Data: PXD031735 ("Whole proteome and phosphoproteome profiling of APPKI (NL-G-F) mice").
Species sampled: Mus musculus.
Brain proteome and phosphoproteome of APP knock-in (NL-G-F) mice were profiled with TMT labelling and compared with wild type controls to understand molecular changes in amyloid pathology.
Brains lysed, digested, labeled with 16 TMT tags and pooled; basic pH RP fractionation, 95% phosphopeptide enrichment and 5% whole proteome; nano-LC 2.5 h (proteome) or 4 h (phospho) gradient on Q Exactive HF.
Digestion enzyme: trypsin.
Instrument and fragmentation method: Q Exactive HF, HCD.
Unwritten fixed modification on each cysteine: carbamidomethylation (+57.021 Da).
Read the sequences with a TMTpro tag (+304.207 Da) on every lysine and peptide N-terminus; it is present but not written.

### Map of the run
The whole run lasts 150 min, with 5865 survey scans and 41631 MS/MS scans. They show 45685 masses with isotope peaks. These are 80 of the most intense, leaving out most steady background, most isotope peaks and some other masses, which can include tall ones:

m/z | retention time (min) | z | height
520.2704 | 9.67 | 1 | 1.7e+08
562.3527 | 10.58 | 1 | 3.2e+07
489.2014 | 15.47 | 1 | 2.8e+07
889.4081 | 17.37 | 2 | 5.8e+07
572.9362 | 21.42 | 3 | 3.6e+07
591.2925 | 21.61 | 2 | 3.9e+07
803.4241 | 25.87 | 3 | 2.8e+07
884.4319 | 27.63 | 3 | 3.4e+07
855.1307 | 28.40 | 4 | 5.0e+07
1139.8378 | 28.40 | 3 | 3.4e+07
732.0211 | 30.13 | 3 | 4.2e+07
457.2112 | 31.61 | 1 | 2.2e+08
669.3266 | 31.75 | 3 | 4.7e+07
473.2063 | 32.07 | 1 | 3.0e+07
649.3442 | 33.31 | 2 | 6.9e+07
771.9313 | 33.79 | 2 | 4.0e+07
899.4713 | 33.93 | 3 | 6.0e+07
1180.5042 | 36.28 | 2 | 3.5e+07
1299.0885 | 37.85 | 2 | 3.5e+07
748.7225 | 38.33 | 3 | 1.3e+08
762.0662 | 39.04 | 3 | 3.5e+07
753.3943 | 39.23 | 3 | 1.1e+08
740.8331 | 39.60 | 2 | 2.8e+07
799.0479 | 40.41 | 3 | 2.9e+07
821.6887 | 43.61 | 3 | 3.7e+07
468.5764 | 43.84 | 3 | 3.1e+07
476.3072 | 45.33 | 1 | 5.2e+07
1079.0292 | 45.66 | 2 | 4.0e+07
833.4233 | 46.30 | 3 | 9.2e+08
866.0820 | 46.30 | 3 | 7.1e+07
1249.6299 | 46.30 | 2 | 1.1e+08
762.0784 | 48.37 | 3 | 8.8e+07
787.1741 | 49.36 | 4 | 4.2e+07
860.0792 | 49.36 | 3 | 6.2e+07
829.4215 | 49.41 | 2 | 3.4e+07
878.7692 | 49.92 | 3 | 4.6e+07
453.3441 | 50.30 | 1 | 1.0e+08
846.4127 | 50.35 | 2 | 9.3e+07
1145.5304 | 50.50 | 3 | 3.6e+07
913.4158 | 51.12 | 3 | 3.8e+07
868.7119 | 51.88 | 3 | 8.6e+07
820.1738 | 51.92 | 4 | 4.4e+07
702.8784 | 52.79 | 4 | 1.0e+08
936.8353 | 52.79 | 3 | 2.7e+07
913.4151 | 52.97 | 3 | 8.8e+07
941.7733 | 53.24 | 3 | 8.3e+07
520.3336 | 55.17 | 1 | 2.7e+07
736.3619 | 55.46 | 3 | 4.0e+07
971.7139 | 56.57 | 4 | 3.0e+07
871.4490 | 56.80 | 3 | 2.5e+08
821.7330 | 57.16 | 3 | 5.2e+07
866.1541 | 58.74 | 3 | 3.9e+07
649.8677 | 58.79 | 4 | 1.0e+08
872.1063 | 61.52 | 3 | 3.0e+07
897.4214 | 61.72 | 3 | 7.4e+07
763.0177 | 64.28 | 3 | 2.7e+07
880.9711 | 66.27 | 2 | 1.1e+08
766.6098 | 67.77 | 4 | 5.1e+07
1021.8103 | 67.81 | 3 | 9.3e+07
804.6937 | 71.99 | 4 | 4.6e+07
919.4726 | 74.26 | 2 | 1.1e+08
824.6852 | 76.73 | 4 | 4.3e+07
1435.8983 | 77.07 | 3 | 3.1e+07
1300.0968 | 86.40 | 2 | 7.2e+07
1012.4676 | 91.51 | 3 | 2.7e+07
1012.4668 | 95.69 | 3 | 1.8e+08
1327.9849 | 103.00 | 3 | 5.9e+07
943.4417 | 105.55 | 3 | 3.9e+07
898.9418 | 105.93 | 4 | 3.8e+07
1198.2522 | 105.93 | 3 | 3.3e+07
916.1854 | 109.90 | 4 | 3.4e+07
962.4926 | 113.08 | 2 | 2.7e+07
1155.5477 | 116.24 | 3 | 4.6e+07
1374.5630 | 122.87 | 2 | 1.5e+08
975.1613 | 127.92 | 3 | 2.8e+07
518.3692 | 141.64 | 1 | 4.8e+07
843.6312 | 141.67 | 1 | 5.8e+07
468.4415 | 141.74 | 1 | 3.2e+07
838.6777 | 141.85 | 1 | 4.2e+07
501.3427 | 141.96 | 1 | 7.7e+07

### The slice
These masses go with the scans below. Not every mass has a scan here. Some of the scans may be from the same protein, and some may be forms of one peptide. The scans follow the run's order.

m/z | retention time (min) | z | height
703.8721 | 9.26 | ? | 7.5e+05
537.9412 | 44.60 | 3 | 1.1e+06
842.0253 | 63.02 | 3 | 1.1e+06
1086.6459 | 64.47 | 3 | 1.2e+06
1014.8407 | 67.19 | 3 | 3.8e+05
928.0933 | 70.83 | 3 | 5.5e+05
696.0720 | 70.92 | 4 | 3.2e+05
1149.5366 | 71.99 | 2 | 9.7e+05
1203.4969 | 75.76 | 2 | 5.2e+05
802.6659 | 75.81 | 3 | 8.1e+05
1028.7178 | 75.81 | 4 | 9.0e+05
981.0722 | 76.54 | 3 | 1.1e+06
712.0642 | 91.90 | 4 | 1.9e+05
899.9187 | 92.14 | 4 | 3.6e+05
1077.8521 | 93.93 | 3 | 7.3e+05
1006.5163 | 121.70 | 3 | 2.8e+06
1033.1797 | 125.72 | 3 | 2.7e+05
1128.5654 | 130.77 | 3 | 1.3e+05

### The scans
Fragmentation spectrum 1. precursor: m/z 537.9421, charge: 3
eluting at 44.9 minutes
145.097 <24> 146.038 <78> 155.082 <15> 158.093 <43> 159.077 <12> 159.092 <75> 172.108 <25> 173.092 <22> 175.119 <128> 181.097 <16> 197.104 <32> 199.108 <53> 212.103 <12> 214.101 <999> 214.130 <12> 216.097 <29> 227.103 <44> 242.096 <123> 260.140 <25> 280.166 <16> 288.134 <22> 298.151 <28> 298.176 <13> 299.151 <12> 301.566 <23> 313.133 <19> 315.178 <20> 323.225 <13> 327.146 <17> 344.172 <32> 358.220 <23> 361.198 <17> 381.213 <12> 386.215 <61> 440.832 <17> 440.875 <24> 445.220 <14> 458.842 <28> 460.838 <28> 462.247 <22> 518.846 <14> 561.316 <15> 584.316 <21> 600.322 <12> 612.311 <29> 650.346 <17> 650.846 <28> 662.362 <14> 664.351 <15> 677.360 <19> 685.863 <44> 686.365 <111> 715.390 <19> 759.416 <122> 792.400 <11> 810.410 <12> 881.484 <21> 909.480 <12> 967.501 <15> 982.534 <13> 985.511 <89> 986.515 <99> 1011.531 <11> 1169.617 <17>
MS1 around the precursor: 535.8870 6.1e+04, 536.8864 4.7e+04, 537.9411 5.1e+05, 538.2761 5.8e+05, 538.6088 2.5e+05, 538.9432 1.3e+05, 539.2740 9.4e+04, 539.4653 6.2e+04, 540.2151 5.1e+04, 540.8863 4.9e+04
Fragment annotation: no assignments
Peptide: unassigned

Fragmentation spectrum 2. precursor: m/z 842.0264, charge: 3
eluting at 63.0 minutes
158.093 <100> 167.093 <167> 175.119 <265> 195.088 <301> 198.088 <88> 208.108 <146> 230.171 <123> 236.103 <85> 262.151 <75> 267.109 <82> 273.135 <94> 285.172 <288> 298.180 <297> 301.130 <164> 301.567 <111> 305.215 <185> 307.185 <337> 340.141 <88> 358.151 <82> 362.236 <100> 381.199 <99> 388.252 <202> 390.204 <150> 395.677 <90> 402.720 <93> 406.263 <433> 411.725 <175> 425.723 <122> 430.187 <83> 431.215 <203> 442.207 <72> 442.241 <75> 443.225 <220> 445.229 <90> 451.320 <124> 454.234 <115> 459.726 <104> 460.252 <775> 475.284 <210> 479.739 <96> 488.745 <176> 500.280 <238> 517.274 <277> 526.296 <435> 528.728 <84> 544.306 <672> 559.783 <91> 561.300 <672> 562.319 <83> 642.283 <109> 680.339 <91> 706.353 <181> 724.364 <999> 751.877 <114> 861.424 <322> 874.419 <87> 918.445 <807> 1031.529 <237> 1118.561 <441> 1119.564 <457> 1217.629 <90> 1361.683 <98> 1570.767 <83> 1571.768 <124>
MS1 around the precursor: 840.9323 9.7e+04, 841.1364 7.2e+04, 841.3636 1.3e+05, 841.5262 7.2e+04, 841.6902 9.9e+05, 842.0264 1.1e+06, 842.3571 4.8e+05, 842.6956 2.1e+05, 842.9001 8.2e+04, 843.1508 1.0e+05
Fragment annotation: no assignments
Peptide: unknown

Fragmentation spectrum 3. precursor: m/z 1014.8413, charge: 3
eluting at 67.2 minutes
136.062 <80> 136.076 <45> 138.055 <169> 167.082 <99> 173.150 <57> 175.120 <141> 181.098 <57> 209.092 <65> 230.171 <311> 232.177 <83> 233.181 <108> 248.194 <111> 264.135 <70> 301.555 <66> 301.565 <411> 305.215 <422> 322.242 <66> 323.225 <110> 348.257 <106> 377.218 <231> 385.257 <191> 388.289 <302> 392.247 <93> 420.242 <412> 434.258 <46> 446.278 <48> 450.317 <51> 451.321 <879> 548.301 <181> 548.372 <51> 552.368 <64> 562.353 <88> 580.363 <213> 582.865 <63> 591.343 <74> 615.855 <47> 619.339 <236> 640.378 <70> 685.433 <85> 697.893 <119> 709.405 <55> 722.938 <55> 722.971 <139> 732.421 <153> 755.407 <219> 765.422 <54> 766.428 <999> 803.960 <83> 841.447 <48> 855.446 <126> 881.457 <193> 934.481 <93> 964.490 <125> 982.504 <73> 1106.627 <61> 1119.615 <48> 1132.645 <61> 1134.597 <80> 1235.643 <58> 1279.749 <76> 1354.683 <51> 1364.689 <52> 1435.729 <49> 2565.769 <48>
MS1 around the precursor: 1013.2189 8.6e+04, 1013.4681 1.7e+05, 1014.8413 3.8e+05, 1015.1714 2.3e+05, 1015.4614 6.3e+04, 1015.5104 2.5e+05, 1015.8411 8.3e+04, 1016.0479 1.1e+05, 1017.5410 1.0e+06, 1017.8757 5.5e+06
Fragment annotation: y1 451.321 | y2 580.363 | y3 709.405 | y4 766.428 | y5 881.457 | b1 420.242 | b2 548.301 | b3 619.339 | b4 732.421 | b5^2 582.865 | b6 1279.749 | b6^2 640.378 | b7^2 697.893 | b8^2 755.407 | b10^2 855.446 | b12^2 934.481 | y2-18 562.353 | y6-98 964.490 | y8-98 1134.597 | y9-98 1235.643 | y10-98 1364.689 | y11-98 1435.729 | b13-17^2 982.504 | a1 392.247 | a3 591.343 | intact tag 305.215
Peptide: DQALKDDDAETGLT[+79.9663]DGEEK
Posterior probability: 95%

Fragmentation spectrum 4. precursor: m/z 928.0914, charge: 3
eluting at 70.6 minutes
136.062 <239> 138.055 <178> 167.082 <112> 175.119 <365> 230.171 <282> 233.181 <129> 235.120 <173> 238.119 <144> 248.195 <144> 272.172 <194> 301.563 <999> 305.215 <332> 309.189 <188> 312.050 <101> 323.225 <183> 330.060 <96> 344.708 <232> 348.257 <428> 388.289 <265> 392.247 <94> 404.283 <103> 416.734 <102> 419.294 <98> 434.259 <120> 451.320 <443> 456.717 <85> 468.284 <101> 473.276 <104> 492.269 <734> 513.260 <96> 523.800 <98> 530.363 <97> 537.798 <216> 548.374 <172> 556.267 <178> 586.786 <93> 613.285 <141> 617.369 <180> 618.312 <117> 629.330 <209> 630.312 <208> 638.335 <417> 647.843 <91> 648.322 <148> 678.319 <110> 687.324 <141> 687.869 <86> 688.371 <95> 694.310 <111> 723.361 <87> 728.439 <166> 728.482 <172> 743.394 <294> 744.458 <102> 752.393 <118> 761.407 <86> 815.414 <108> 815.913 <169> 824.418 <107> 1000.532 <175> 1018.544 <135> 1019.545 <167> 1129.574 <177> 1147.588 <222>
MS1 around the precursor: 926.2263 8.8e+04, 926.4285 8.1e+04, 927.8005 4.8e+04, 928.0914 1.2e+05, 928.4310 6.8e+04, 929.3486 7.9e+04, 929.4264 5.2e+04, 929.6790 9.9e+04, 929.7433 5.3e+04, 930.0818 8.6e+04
Fragment annotation: y1 175.119 | y4 556.267 | b8^2 586.786 | b10^2 687.324 | y4-64 492.269 | b3-98 617.369 | b3-98^2 309.189 | b4-98^2 344.708 | b6-98^2 416.734 | b6-18^2 456.717 | b7-98^2 473.276 | b7-18^2 513.260 | b8-98^2 537.798 | b10-98^2 638.335 | b10-18^2 678.319 | b11-98^2 687.869 | b12-98^2 752.393 | b14-98^2 824.418 | intact tag 305.215 | b11-98^2 13C 688.371
Peptide: RSS[+79.9663]AGSLESNVEGSIISS[+79.9663]PHM[+15.9949]R picked at isotope +1
Posterior probability: 30%
Could also be: RSS[+79.9663]AGSLESNVEGSIIS[+79.9663]SPHM[+15.9949]R picked at isotope +1 10%; RS[+79.9663]SAGSLESNVEGSIISS[+79.9663]PHM[+15.9949]R picked at isotope +1 10%

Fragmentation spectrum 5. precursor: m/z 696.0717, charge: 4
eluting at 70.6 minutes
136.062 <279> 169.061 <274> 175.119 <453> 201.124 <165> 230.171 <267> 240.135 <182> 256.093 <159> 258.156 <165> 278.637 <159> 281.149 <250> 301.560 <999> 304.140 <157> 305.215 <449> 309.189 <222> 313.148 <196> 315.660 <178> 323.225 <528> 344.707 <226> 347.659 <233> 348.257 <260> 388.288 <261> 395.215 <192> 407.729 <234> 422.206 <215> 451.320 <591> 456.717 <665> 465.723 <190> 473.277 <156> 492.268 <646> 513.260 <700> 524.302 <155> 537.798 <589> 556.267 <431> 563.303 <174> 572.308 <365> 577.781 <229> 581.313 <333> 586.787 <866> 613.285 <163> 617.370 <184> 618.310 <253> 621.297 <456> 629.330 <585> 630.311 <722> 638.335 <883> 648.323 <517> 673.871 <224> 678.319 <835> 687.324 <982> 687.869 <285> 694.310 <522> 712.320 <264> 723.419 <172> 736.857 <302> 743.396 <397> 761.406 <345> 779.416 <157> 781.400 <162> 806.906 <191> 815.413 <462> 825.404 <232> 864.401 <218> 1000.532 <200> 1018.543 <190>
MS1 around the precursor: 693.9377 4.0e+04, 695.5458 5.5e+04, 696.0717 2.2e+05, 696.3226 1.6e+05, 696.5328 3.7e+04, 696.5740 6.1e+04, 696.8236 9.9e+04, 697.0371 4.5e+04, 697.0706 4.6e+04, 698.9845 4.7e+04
Fragment annotation: y1 175.119 | y4 556.267 | y4^2 278.637 | b5^2 422.206 | b6^2 465.723 | b8^2 586.787 | b10^2 687.324 | b11^2 736.857 | y2-64 258.156 | y3-64 395.215 | y4-64 492.268 | y5-98^2 313.148 | y6-98 712.320 | b3-98 617.370 | b3-98^2 309.189 | b4-98^2 344.707 | b6-18^2 456.717 | b7-98^2 473.277 | b7-18^2 513.260 | b8-98^2 537.798 | b8-18^2 577.781 | b9-98^2 581.313 | b9-18^2 621.297 | b10-98^2 638.335 | b10-18^2 678.319 | b11-98^2 687.869 | b14-18^2 864.401 | internal-SL 201.124 | intact tag 305.215
Peptide: RSS[+79.9663]AGSLESNVEGSIISS[+79.9663]PHM[+15.9949]R
Posterior probability: 60%
Could also be: RS[+79.9663]SAGSLESNVEGSIISS[+79.9663]PHM[+15.9949]R 35%

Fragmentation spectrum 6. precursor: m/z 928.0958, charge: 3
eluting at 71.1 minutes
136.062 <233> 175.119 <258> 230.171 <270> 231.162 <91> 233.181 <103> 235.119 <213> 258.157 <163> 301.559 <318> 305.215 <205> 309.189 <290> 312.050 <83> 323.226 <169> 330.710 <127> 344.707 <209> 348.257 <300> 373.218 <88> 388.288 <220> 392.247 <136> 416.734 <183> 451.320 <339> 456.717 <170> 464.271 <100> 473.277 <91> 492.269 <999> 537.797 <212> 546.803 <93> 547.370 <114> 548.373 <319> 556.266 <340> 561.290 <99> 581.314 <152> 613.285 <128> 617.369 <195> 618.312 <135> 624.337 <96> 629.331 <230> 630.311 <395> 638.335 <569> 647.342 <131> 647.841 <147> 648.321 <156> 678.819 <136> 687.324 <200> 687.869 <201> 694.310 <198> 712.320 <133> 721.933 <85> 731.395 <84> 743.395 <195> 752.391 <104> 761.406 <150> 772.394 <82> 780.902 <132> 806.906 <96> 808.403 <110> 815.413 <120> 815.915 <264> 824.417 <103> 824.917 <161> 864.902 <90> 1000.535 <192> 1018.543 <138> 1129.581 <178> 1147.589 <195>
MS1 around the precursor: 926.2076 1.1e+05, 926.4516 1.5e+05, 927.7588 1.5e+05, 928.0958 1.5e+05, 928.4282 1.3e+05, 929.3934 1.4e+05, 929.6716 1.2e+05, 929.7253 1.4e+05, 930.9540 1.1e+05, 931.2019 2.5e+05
Fragment annotation: y1 175.119 | y4 556.266 | b1^2 231.162 | b10^2 687.324 | y2-64 258.157 | y4-64 492.269 | y6-98 712.320 | b3-98 617.369 | b3-98^2 309.189 | b4-98^2 344.707 | b5-98^2 373.218 | b6-98^2 416.734 | b6-18^2 456.717 | b7-98^2 473.277 | b8-98^2 537.797 | b9-98^2 581.314 | b10-98^2 638.335 | b11-98^2 687.869 | b12-98^2 752.391 | b13-98^2 780.902 | b14-98^2 824.417 | intact tag 305.215 | b14-98^2 13C 824.917
Peptide: RSS[+79.9663]AGSLESNVEGSIISS[+79.9663]PHM[+15.9949]R picked at isotope +1
Posterior probability: 60%
Could also be: RS[+79.9663]SAGSLESNVEGSIISS[+79.9663]PHM[+15.9949]R picked at isotope +1 20%; RSS[+79.9663]AGSLESNVEGSIIS[+79.9663]SPHM[+15.9949]R picked at isotope +1 15%

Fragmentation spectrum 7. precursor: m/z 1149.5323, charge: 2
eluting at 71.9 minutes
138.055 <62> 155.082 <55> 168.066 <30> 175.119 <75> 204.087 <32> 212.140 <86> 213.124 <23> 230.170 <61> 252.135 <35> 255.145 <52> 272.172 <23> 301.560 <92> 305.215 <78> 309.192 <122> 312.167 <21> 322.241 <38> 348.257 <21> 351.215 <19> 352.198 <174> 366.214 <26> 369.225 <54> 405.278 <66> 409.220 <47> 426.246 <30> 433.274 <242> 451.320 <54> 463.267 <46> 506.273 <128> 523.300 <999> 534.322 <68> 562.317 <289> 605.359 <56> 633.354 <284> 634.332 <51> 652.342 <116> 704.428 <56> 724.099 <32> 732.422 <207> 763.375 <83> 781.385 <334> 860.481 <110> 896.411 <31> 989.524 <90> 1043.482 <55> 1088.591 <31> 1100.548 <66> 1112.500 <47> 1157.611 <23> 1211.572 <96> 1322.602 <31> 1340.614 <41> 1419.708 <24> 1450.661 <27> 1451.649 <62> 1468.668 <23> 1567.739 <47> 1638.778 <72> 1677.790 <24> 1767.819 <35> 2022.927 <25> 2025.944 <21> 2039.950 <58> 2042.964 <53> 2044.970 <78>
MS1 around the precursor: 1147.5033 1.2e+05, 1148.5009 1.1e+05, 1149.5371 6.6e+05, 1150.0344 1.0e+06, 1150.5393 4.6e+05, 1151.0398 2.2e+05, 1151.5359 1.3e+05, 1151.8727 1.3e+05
Fragment annotation: y1 175.119 | y2 272.172 | y3 369.225 | y4 426.246 | y5 523.300 | y6 652.342 | y7 781.385 | y8 896.411 | y9 1043.482 | b1 433.274 | b2 562.317 | b3 633.354 | b4 732.422 | b5 860.481 | b6 989.524 | b7 1088.591 | y2-17 255.145 | y3-18 351.215 | y3-17 352.198 | y4-17 409.220 | y5-17 506.273 | y6-18 634.332 | y7-18 763.375 | y10-98 1112.500 | y11-98 1211.572 | y12-98 1340.614 | y13-98 1468.668 | y14-98 1567.739 | y15-98 1638.778 | y16-98 1767.819 | b8-98 1157.611 | b10-98 1419.708 | b12-98 1677.790 | a1 405.278 | a2 534.322 | a3 605.359 | a4 704.428 | precursor-98^2 1100.548 | internal-PG 155.082 | internal-PGP 252.135 | intact tag 305.215
Peptide: QEAVQEVS[+79.9663]FDEEPGPPR
Posterior probability: 99%

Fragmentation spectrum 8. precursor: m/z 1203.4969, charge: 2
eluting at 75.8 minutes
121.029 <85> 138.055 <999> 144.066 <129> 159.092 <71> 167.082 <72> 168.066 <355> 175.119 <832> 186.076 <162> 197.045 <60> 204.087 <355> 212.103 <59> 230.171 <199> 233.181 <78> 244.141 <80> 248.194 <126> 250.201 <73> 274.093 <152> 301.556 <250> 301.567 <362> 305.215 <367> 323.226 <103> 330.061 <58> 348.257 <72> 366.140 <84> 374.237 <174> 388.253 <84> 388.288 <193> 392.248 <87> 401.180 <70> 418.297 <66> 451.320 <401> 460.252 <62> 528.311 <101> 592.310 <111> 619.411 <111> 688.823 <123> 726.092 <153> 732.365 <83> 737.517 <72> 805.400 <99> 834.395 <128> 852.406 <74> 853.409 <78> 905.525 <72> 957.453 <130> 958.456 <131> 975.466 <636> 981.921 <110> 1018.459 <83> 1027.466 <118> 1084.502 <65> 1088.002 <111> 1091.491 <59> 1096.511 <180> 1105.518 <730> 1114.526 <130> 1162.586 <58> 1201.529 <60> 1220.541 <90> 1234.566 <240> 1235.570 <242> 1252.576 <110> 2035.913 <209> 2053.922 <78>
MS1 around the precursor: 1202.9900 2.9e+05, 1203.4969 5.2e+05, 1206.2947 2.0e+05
Fragment annotation: y1 175.119 | y4 460.252 | b1 392.248 | y9-98 957.453 | y11-98 1201.529 | b5-98 852.406 | b8-98 1252.576 | imm(W) 159.092 | intact tag 305.215 | b5-98 13C 853.409 | y9-98 13C 958.456
Peptide: SFS[+79.9663]EDREDGWGQS[+79.9663]LGDR picked at isotope +1
Posterior probability: 35%
Could also be: S[+79.9663]FSEDREDGWGQS[+79.9663]LGDR picked at isotope +1 35%

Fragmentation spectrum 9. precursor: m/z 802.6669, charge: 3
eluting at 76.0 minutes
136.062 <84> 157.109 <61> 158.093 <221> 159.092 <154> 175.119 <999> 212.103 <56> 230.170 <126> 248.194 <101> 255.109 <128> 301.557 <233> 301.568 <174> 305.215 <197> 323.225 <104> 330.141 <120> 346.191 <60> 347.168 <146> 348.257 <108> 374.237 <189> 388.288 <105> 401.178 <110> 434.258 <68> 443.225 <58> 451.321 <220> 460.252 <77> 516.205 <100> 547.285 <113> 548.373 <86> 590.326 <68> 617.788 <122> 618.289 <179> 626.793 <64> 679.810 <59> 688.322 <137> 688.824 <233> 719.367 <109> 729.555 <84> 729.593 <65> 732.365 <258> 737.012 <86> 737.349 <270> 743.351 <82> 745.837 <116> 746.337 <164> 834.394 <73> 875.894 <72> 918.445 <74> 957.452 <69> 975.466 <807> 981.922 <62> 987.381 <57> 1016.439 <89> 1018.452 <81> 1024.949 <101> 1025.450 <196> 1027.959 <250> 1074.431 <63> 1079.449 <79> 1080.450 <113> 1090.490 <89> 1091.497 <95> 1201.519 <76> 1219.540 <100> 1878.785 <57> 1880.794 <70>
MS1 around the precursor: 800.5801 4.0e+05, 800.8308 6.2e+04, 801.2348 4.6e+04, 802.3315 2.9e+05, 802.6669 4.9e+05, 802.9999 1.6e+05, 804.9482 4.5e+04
Fragment annotation: y1 175.119 | y3 347.168 | y4 460.252 | y5 547.285 | y7 732.365 | y8 918.445 | y9 975.466 | y10 1090.490 | y11 1219.540 | y12^2 688.322 | y13^2 745.837 | y1-18 157.109 | y1-17 158.093 | y3-17 330.141 | y4-17 443.225 | y9-18 957.452 | y11-18 1201.519 | y12-17^2 679.810 | internal-EDR 401.178 | internal-DRED 516.205 | imm(W) 159.092 | intact tag 305.215 | y12^2 13C 688.824 | y13^2 13C 746.337 | y10 13C 1091.497
Peptide: S[+79.9663]FS[+79.9663]EDREDGWGQSLGDR picked at isotope +1
Posterior probability: 99%

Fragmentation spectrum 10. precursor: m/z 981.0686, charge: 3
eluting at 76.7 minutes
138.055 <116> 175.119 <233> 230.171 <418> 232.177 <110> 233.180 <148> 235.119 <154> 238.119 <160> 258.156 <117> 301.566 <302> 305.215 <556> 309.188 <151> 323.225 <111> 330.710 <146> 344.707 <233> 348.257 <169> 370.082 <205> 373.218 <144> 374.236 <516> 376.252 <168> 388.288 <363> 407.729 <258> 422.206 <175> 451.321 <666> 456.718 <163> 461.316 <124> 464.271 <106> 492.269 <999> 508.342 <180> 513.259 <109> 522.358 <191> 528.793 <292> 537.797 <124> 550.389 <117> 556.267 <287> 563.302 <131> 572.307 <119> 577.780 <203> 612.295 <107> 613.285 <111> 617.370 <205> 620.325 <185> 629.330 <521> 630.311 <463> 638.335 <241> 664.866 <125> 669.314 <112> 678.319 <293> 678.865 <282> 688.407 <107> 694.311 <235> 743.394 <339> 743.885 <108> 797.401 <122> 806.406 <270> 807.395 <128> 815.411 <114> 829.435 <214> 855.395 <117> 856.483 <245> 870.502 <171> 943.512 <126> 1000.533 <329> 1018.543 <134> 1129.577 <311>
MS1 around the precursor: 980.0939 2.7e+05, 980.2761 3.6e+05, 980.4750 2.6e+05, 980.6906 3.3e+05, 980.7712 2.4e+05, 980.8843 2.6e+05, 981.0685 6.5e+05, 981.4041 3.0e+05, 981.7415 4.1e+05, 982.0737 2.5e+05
Fragment annotation: y1 175.119 | y4 556.267 | b1 461.316 | b5^2 422.206 | y2-64 258.156 | y4-64 492.269 | b3-98 617.370 | b3-98^2 309.188 | b4-98 688.407 | b4-98^2 344.707 | b5-98^2 373.218 | b6-98^2 456.718 | b7-98^2 513.259 | b8-98^2 577.780 | b10-98^2 678.319 | intact tag 305.215
Peptide: RSS[+79.9663]AGS[+79.9663]LESNVEGSIIS[+79.9663]S[+79.9663]PHM[+15.9949]R
Posterior probability: 35%
Could also be: RSS[+79.9663]AGS[+79.9663]LESNVEGS[+79.9663]IISS[+79.9663]PHM[+15.9949]R 25%; RS[+79.9663]SAGS[+79.9663]LESNVEGSIIS[+79.9663]S[+79.9663]PHM[+15.9949]R 10%; RS[+79.9663]SAGS[+79.9663]LESNVEGS[+79.9663]IISS[+79.9663]PHM[+15.9949]R 10%

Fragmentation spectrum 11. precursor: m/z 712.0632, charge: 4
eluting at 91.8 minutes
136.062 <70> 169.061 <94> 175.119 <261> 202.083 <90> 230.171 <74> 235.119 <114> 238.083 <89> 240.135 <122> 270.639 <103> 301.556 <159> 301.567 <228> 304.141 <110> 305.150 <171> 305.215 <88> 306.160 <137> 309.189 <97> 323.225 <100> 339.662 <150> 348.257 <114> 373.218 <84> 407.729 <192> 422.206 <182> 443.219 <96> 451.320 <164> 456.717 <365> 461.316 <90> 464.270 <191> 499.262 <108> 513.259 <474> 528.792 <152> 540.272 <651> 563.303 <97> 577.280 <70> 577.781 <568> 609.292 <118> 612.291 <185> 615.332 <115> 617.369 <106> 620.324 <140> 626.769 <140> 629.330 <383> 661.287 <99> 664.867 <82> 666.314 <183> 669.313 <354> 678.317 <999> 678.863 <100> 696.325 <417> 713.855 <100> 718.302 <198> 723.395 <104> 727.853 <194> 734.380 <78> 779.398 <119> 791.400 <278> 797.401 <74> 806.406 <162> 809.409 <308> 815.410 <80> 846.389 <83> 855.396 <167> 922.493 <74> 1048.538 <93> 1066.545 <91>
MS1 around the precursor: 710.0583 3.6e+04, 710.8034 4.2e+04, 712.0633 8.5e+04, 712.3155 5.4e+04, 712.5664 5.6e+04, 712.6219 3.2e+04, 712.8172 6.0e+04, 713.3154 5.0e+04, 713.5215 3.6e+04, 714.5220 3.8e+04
Fragment annotation: y1 175.119 | y2 306.160 | y3 443.219 | y4 540.272 | y4^2 270.639 | b1 461.316 | b5^2 422.206 | b8^2 626.769 | y5-98 609.292 | y5-98^2 305.150 | y6-98 696.325 | y7-98 809.409 | y8-98 922.493 | y10-98 1066.545 | b3-98 617.369 | b3-98^2 309.189 | b5-98^2 373.218 | b6-98^2 456.717 | b7-98^2 513.259 | b8-98^2 577.781 | b10-98^2 678.317 | b10-18^2 718.302 | b11-98^2 727.853 | internal-SN 202.083 | internal-PH 235.119 | intact tag 305.215
Peptide: RSS[+79.9663]AGS[+79.9663]LESNVEGSIISS[+79.9663]PHMR
Posterior probability: 55%
Could also be: RS[+79.9663]SAGS[+79.9663]LESNVEGSIISS[+79.9663]PHMR 40%

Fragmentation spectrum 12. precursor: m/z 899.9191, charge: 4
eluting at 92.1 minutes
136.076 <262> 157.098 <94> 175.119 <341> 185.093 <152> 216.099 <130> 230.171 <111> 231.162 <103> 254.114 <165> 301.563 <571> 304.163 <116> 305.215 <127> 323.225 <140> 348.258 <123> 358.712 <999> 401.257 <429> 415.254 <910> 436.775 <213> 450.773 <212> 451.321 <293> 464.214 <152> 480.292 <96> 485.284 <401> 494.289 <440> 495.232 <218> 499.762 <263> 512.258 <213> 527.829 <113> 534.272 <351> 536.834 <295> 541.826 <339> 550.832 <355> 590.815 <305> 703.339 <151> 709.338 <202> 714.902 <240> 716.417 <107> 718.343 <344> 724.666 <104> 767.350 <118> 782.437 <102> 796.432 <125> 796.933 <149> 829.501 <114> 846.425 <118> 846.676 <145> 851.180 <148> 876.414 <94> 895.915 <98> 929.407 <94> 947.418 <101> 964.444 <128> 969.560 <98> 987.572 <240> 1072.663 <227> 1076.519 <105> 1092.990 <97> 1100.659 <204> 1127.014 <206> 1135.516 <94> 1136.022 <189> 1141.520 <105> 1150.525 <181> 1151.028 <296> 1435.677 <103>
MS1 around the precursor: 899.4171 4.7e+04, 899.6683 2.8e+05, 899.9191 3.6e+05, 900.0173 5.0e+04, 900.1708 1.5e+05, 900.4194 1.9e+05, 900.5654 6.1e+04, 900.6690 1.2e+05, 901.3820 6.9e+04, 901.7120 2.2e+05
Fragment annotation: y1 175.119 | y2 304.163 | b1^2 231.162 | b5^2 499.762 | y6-98 703.339 | y9-98 964.444 | y14-98 1435.677 | y14-98^2 718.343 | y17-98^2 876.414 | y23-98^2 1150.525 | b3-98 716.417 | b3-98^2 358.712 | b4-98 829.501 | b4-98^2 415.254 | b5-98^2 450.773 | b6-98 987.572 | b6-98^2 494.289 | b6-18^2 534.272 | b7-98 1100.659 | b7-98^2 550.832 | b7-18^2 590.815 | b11-98^2 714.902 | b12-98^2 796.432 | internal-PS-28 157.098 | internal-PS 185.093 | internal-TN 216.099 | imm(Y) 136.076 | intact tag 305.215 | b12-98^2 13C 796.933 | y23-98^2 13C 1151.028
Peptide: RWS[+79.9663]LASLPSSGYGTNTPSSTVSSSSS[+79.9663]SRER picked at isotope +1
Posterior probability: 20%
Could also be: RWS[+79.9663]LASLPSSGYGTNTPSSTVSSSSSS[+79.9663]RER picked at isotope +1 15%; RWS[+79.9663]LASLPSSGYGTNTPSSTVSSSS[+79.9663]SSRER picked at isotope +1 15%; RWS[+79.9663]LASLPSSGYGTNTPSSTVSS[+79.9663]SSSSRER picked at isotope +1 10%

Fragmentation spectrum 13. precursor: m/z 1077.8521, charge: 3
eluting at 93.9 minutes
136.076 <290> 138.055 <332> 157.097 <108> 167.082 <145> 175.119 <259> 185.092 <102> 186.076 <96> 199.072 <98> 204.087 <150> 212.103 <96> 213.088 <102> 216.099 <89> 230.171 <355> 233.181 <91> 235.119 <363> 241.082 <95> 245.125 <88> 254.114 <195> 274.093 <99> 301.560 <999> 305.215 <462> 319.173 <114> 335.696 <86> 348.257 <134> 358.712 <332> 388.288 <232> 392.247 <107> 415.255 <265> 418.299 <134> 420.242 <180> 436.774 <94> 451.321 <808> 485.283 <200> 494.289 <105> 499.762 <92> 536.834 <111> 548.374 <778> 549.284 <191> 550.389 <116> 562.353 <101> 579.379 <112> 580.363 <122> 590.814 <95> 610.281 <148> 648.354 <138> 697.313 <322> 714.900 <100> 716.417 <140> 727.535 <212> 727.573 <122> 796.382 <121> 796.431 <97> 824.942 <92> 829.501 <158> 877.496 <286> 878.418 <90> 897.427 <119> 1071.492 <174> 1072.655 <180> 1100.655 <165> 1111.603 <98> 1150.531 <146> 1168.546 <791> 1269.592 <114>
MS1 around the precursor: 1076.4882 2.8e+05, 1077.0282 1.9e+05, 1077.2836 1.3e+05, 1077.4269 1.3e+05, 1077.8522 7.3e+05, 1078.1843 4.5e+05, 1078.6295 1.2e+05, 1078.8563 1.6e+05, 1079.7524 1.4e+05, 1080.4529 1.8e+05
Fragment annotation: y1 175.119 | y6 610.281 | y7 697.313 | y8 796.382 | y9 897.427 | y11 1071.492 | y12 1168.546 | y13 1269.592 | b5^2 499.762 | y2-17 245.125 | y12-18 1150.531 | b3-98 716.417 | b3-98^2 358.712 | b4-98 829.501 | b4-98^2 415.255 | b6-98^2 494.289 | b7-98 1100.655 | b7-18^2 590.814 | b11-98^2 714.900 | b12-98^2 796.431 | b13-98^2 824.942 | imm(Y) 136.076 | intact tag 305.215
Peptide: RWS[+79.9663]LASLPSSGYGTNTPSSTVSSSSSSR picked at isotope +1
Posterior probability: 98%

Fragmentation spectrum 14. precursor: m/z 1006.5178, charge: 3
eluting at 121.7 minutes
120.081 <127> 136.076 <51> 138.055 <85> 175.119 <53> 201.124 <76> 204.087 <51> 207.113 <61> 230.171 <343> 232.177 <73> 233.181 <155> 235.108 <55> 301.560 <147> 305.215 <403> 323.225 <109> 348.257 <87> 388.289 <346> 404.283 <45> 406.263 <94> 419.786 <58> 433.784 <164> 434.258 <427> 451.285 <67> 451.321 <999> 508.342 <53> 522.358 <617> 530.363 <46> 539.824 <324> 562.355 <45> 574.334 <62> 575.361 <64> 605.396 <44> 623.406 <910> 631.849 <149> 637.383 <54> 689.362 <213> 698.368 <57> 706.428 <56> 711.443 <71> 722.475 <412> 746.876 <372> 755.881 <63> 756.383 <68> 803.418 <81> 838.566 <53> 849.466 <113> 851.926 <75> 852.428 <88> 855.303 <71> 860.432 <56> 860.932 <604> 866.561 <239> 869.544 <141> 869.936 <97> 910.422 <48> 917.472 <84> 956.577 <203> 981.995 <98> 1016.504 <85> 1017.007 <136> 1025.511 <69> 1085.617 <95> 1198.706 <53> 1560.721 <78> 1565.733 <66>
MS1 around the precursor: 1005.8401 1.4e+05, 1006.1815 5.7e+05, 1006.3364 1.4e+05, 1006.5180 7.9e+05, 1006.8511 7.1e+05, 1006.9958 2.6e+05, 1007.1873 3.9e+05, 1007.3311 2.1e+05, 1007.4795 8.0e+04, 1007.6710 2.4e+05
Fragment annotation: y1 451.321 | y2 522.358 | y3 623.406 | y4 722.475 | y5 869.544 | y6 956.577 | y7 1085.617 | y8 1198.706 | b1 434.258 | b2 866.561 | b2^2 433.784 | b4^2 539.824 | y3-18 605.396 | b5-98^2 574.334 | b6-98^2 631.849 | b7-98^2 689.362 | b8-98^2 746.876 | b9-98^2 803.418 | b10-98^2 860.932 | b11-98^2 917.472 | b12-98^2 981.995 | b13-98^2 1025.511 | a1 406.263 | a2 838.566 | internal-VT 201.124 | internal-SF-28 207.113 | internal-SF 235.108 | internal-KP 530.363 | imm(F) 120.081 | intact tag 305.215
Peptide: EKPDS[+79.9663]DDDLDIESFVTAK picked at isotope +1
Posterior probability: 99%

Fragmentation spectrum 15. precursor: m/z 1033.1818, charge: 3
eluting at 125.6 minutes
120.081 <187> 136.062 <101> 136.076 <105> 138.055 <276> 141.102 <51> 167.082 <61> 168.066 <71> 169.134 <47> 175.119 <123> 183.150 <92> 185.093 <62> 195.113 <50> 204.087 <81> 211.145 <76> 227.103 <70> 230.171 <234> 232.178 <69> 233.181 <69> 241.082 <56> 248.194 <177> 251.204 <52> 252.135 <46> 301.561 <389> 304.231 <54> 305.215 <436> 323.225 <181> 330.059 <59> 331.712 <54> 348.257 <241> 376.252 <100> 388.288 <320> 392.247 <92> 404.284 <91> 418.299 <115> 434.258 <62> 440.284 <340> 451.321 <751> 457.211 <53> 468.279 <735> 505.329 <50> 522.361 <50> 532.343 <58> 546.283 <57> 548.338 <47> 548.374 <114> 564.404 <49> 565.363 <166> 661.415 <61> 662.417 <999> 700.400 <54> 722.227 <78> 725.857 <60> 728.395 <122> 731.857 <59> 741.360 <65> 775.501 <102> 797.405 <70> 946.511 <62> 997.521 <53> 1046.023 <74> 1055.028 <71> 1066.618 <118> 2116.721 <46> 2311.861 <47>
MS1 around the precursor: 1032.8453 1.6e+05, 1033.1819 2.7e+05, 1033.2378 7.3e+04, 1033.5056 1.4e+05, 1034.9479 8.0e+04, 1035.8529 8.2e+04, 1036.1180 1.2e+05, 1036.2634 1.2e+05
Fragment annotation: y1 451.321 | y2 565.363 | y3 662.417 | y3^2 331.712 | y4 775.501 | y7 1066.618 | b1 468.279 | b3 728.395 | y2-17 548.338 | a1 440.284 | a3 700.400 | internal-LP-28 183.150 | internal-LP 211.145 | imm(F) 120.081 | imm(Y) 136.076 | intact tag 305.215
Peptide: YPYS[+79.9663]S[+79.9663]RSQENILQGFSLPNK picked at isotope +1
Posterior probability: 35%
Could also be: YPYS[+79.9663]SRS[+79.9663]QENILQGFSLPNK picked at isotope +1 25%; YPYSS[+79.9663]RS[+79.9663]QENILQGFSLPNK picked at isotope +1 20%

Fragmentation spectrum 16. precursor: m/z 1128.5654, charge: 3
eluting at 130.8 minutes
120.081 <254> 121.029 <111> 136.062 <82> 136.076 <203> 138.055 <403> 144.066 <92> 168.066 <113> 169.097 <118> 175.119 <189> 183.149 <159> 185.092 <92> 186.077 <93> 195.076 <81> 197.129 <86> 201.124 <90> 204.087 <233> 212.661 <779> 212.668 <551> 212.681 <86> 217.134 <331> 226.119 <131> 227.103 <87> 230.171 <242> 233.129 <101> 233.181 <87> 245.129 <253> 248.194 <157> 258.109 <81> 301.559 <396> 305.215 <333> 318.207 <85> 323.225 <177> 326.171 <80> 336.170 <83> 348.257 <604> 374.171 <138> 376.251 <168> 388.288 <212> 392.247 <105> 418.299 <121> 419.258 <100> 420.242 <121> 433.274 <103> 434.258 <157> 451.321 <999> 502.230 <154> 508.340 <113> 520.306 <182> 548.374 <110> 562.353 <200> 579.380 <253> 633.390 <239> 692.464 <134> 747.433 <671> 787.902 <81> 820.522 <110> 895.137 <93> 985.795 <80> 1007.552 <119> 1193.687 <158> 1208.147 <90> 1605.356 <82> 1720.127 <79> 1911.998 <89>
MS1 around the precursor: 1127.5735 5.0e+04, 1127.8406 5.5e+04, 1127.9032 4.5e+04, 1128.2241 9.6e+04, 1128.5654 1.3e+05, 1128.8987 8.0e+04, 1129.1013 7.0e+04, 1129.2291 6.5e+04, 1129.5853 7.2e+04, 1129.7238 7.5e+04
Fragment annotation: y1 451.321 | y2 579.380 | y3 692.464 | y4 820.522 | y7 1193.687 | b1 419.258 | b2 520.306 | b3 633.390 | b4 747.433 | b6 1007.552 | y2-17 562.353 | internal-EVP 326.171 | internal-PFE 374.171 | internal-PFEQ 502.230 | imm(F) 120.081 | imm(Y) 136.076 | intact tag 305.215
Peptide: NTLNPYY[+79.9663]NESFSFEVPFEQIQK picked at isotope +1
Posterior probability: 55%
Could also be: NTLNPYYNES[+79.9663]FSFEVPFEQIQK picked at isotope +1 15%; NTLNPYYNESFS[+79.9663]FEVPFEQIQK picked at isotope +1 10%

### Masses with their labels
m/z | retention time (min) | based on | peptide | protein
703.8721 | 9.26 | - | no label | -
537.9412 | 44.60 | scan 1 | no label | -
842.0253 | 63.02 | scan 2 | no label | -
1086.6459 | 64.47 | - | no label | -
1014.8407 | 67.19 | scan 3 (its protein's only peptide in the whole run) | DQALKDDDAETGLT[+79.9663]DGEEK | Syt1 (rests on one peptide)
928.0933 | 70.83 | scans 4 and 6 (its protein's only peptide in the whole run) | RSS[+79.9663]AGSLESNVEGSIISS[+79.9663]PHM[+15.9949]R picked at isotope +1 (site uncertain) | Iqsec1 (rests on one peptide)
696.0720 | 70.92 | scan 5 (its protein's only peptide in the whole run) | RSS[+79.9663]AGSLESNVEGSIISS[+79.9663]PHM[+15.9949]R (site uncertain) | Iqsec1 (rests on one peptide)
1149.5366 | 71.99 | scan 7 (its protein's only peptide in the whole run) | QEAVQEVS[+79.9663]FDEEPGPPR | Mast3 (rests on one peptide)
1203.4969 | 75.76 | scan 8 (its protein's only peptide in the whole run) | SFS[+79.9663]EDREDGWGQS[+79.9663]LGDR picked at isotope +1 (only a guess) | Mast3, if the peptide is right (rests on one peptide)
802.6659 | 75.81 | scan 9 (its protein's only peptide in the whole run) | S[+79.9663]FS[+79.9663]EDREDGWGQSLGDR picked at isotope +1 | Mast3 (rests on one peptide)
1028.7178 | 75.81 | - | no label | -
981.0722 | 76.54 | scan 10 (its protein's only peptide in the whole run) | RSS[+79.9663]AGS[+79.9663]LESNVEGSIIS[+79.9663]S[+79.9663]PHM[+15.9949]R (only a guess) | Iqsec1, if the peptide is right (rests on one peptide)
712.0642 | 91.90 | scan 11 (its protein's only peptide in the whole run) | RSS[+79.9663]AGS[+79.9663]LESNVEGSIISS[+79.9663]PHMR (site uncertain) | Iqsec1 (rests on one peptide)
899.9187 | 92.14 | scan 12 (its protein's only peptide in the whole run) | RWS[+79.9663]LASLPSSGYGTNTPSSTVSSSSS[+79.9663]SRER picked at isotope +1 (only a guess) | Mast3, if the peptide is right (rests on one peptide)
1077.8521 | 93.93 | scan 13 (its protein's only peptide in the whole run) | RWS[+79.9663]LASLPSSGYGTNTPSSTVSSSSSSR picked at isotope +1 | Mast3 (rests on one peptide)
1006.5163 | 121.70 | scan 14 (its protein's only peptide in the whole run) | EKPDS[+79.9663]DDDLDIESFVTAK picked at isotope +1 | Luzp1 (rests on one peptide)
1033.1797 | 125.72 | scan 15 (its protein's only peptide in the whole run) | YPYS[+79.9663]S[+79.9663]RSQENILQGFSLPNK picked at isotope +1 (only a guess) | Luzp1, if the peptide is right (rests on one peptide)
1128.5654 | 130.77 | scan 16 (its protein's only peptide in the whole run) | NTLNPYY[+79.9663]NESFSFEVPFEQIQK picked at isotope +1 (site uncertain) | Syt1 (rests on one peptide)

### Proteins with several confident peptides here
- Scans 3 and 16: 2 peptides of Synaptotagmin-1 (Syt1, P46096). These scans cover residues 115-133 and 333-354 of its 421 residues.
- Scans 7, 9 and 13: 3 peptides of Microtubule-associated serine/threonine-protein kinase 3 (Mast3, Q3U214). These scans cover residues 105-132, 748-764 and 1282-1298 of its 1321 residues. Scans 8 and 12 may belong here too.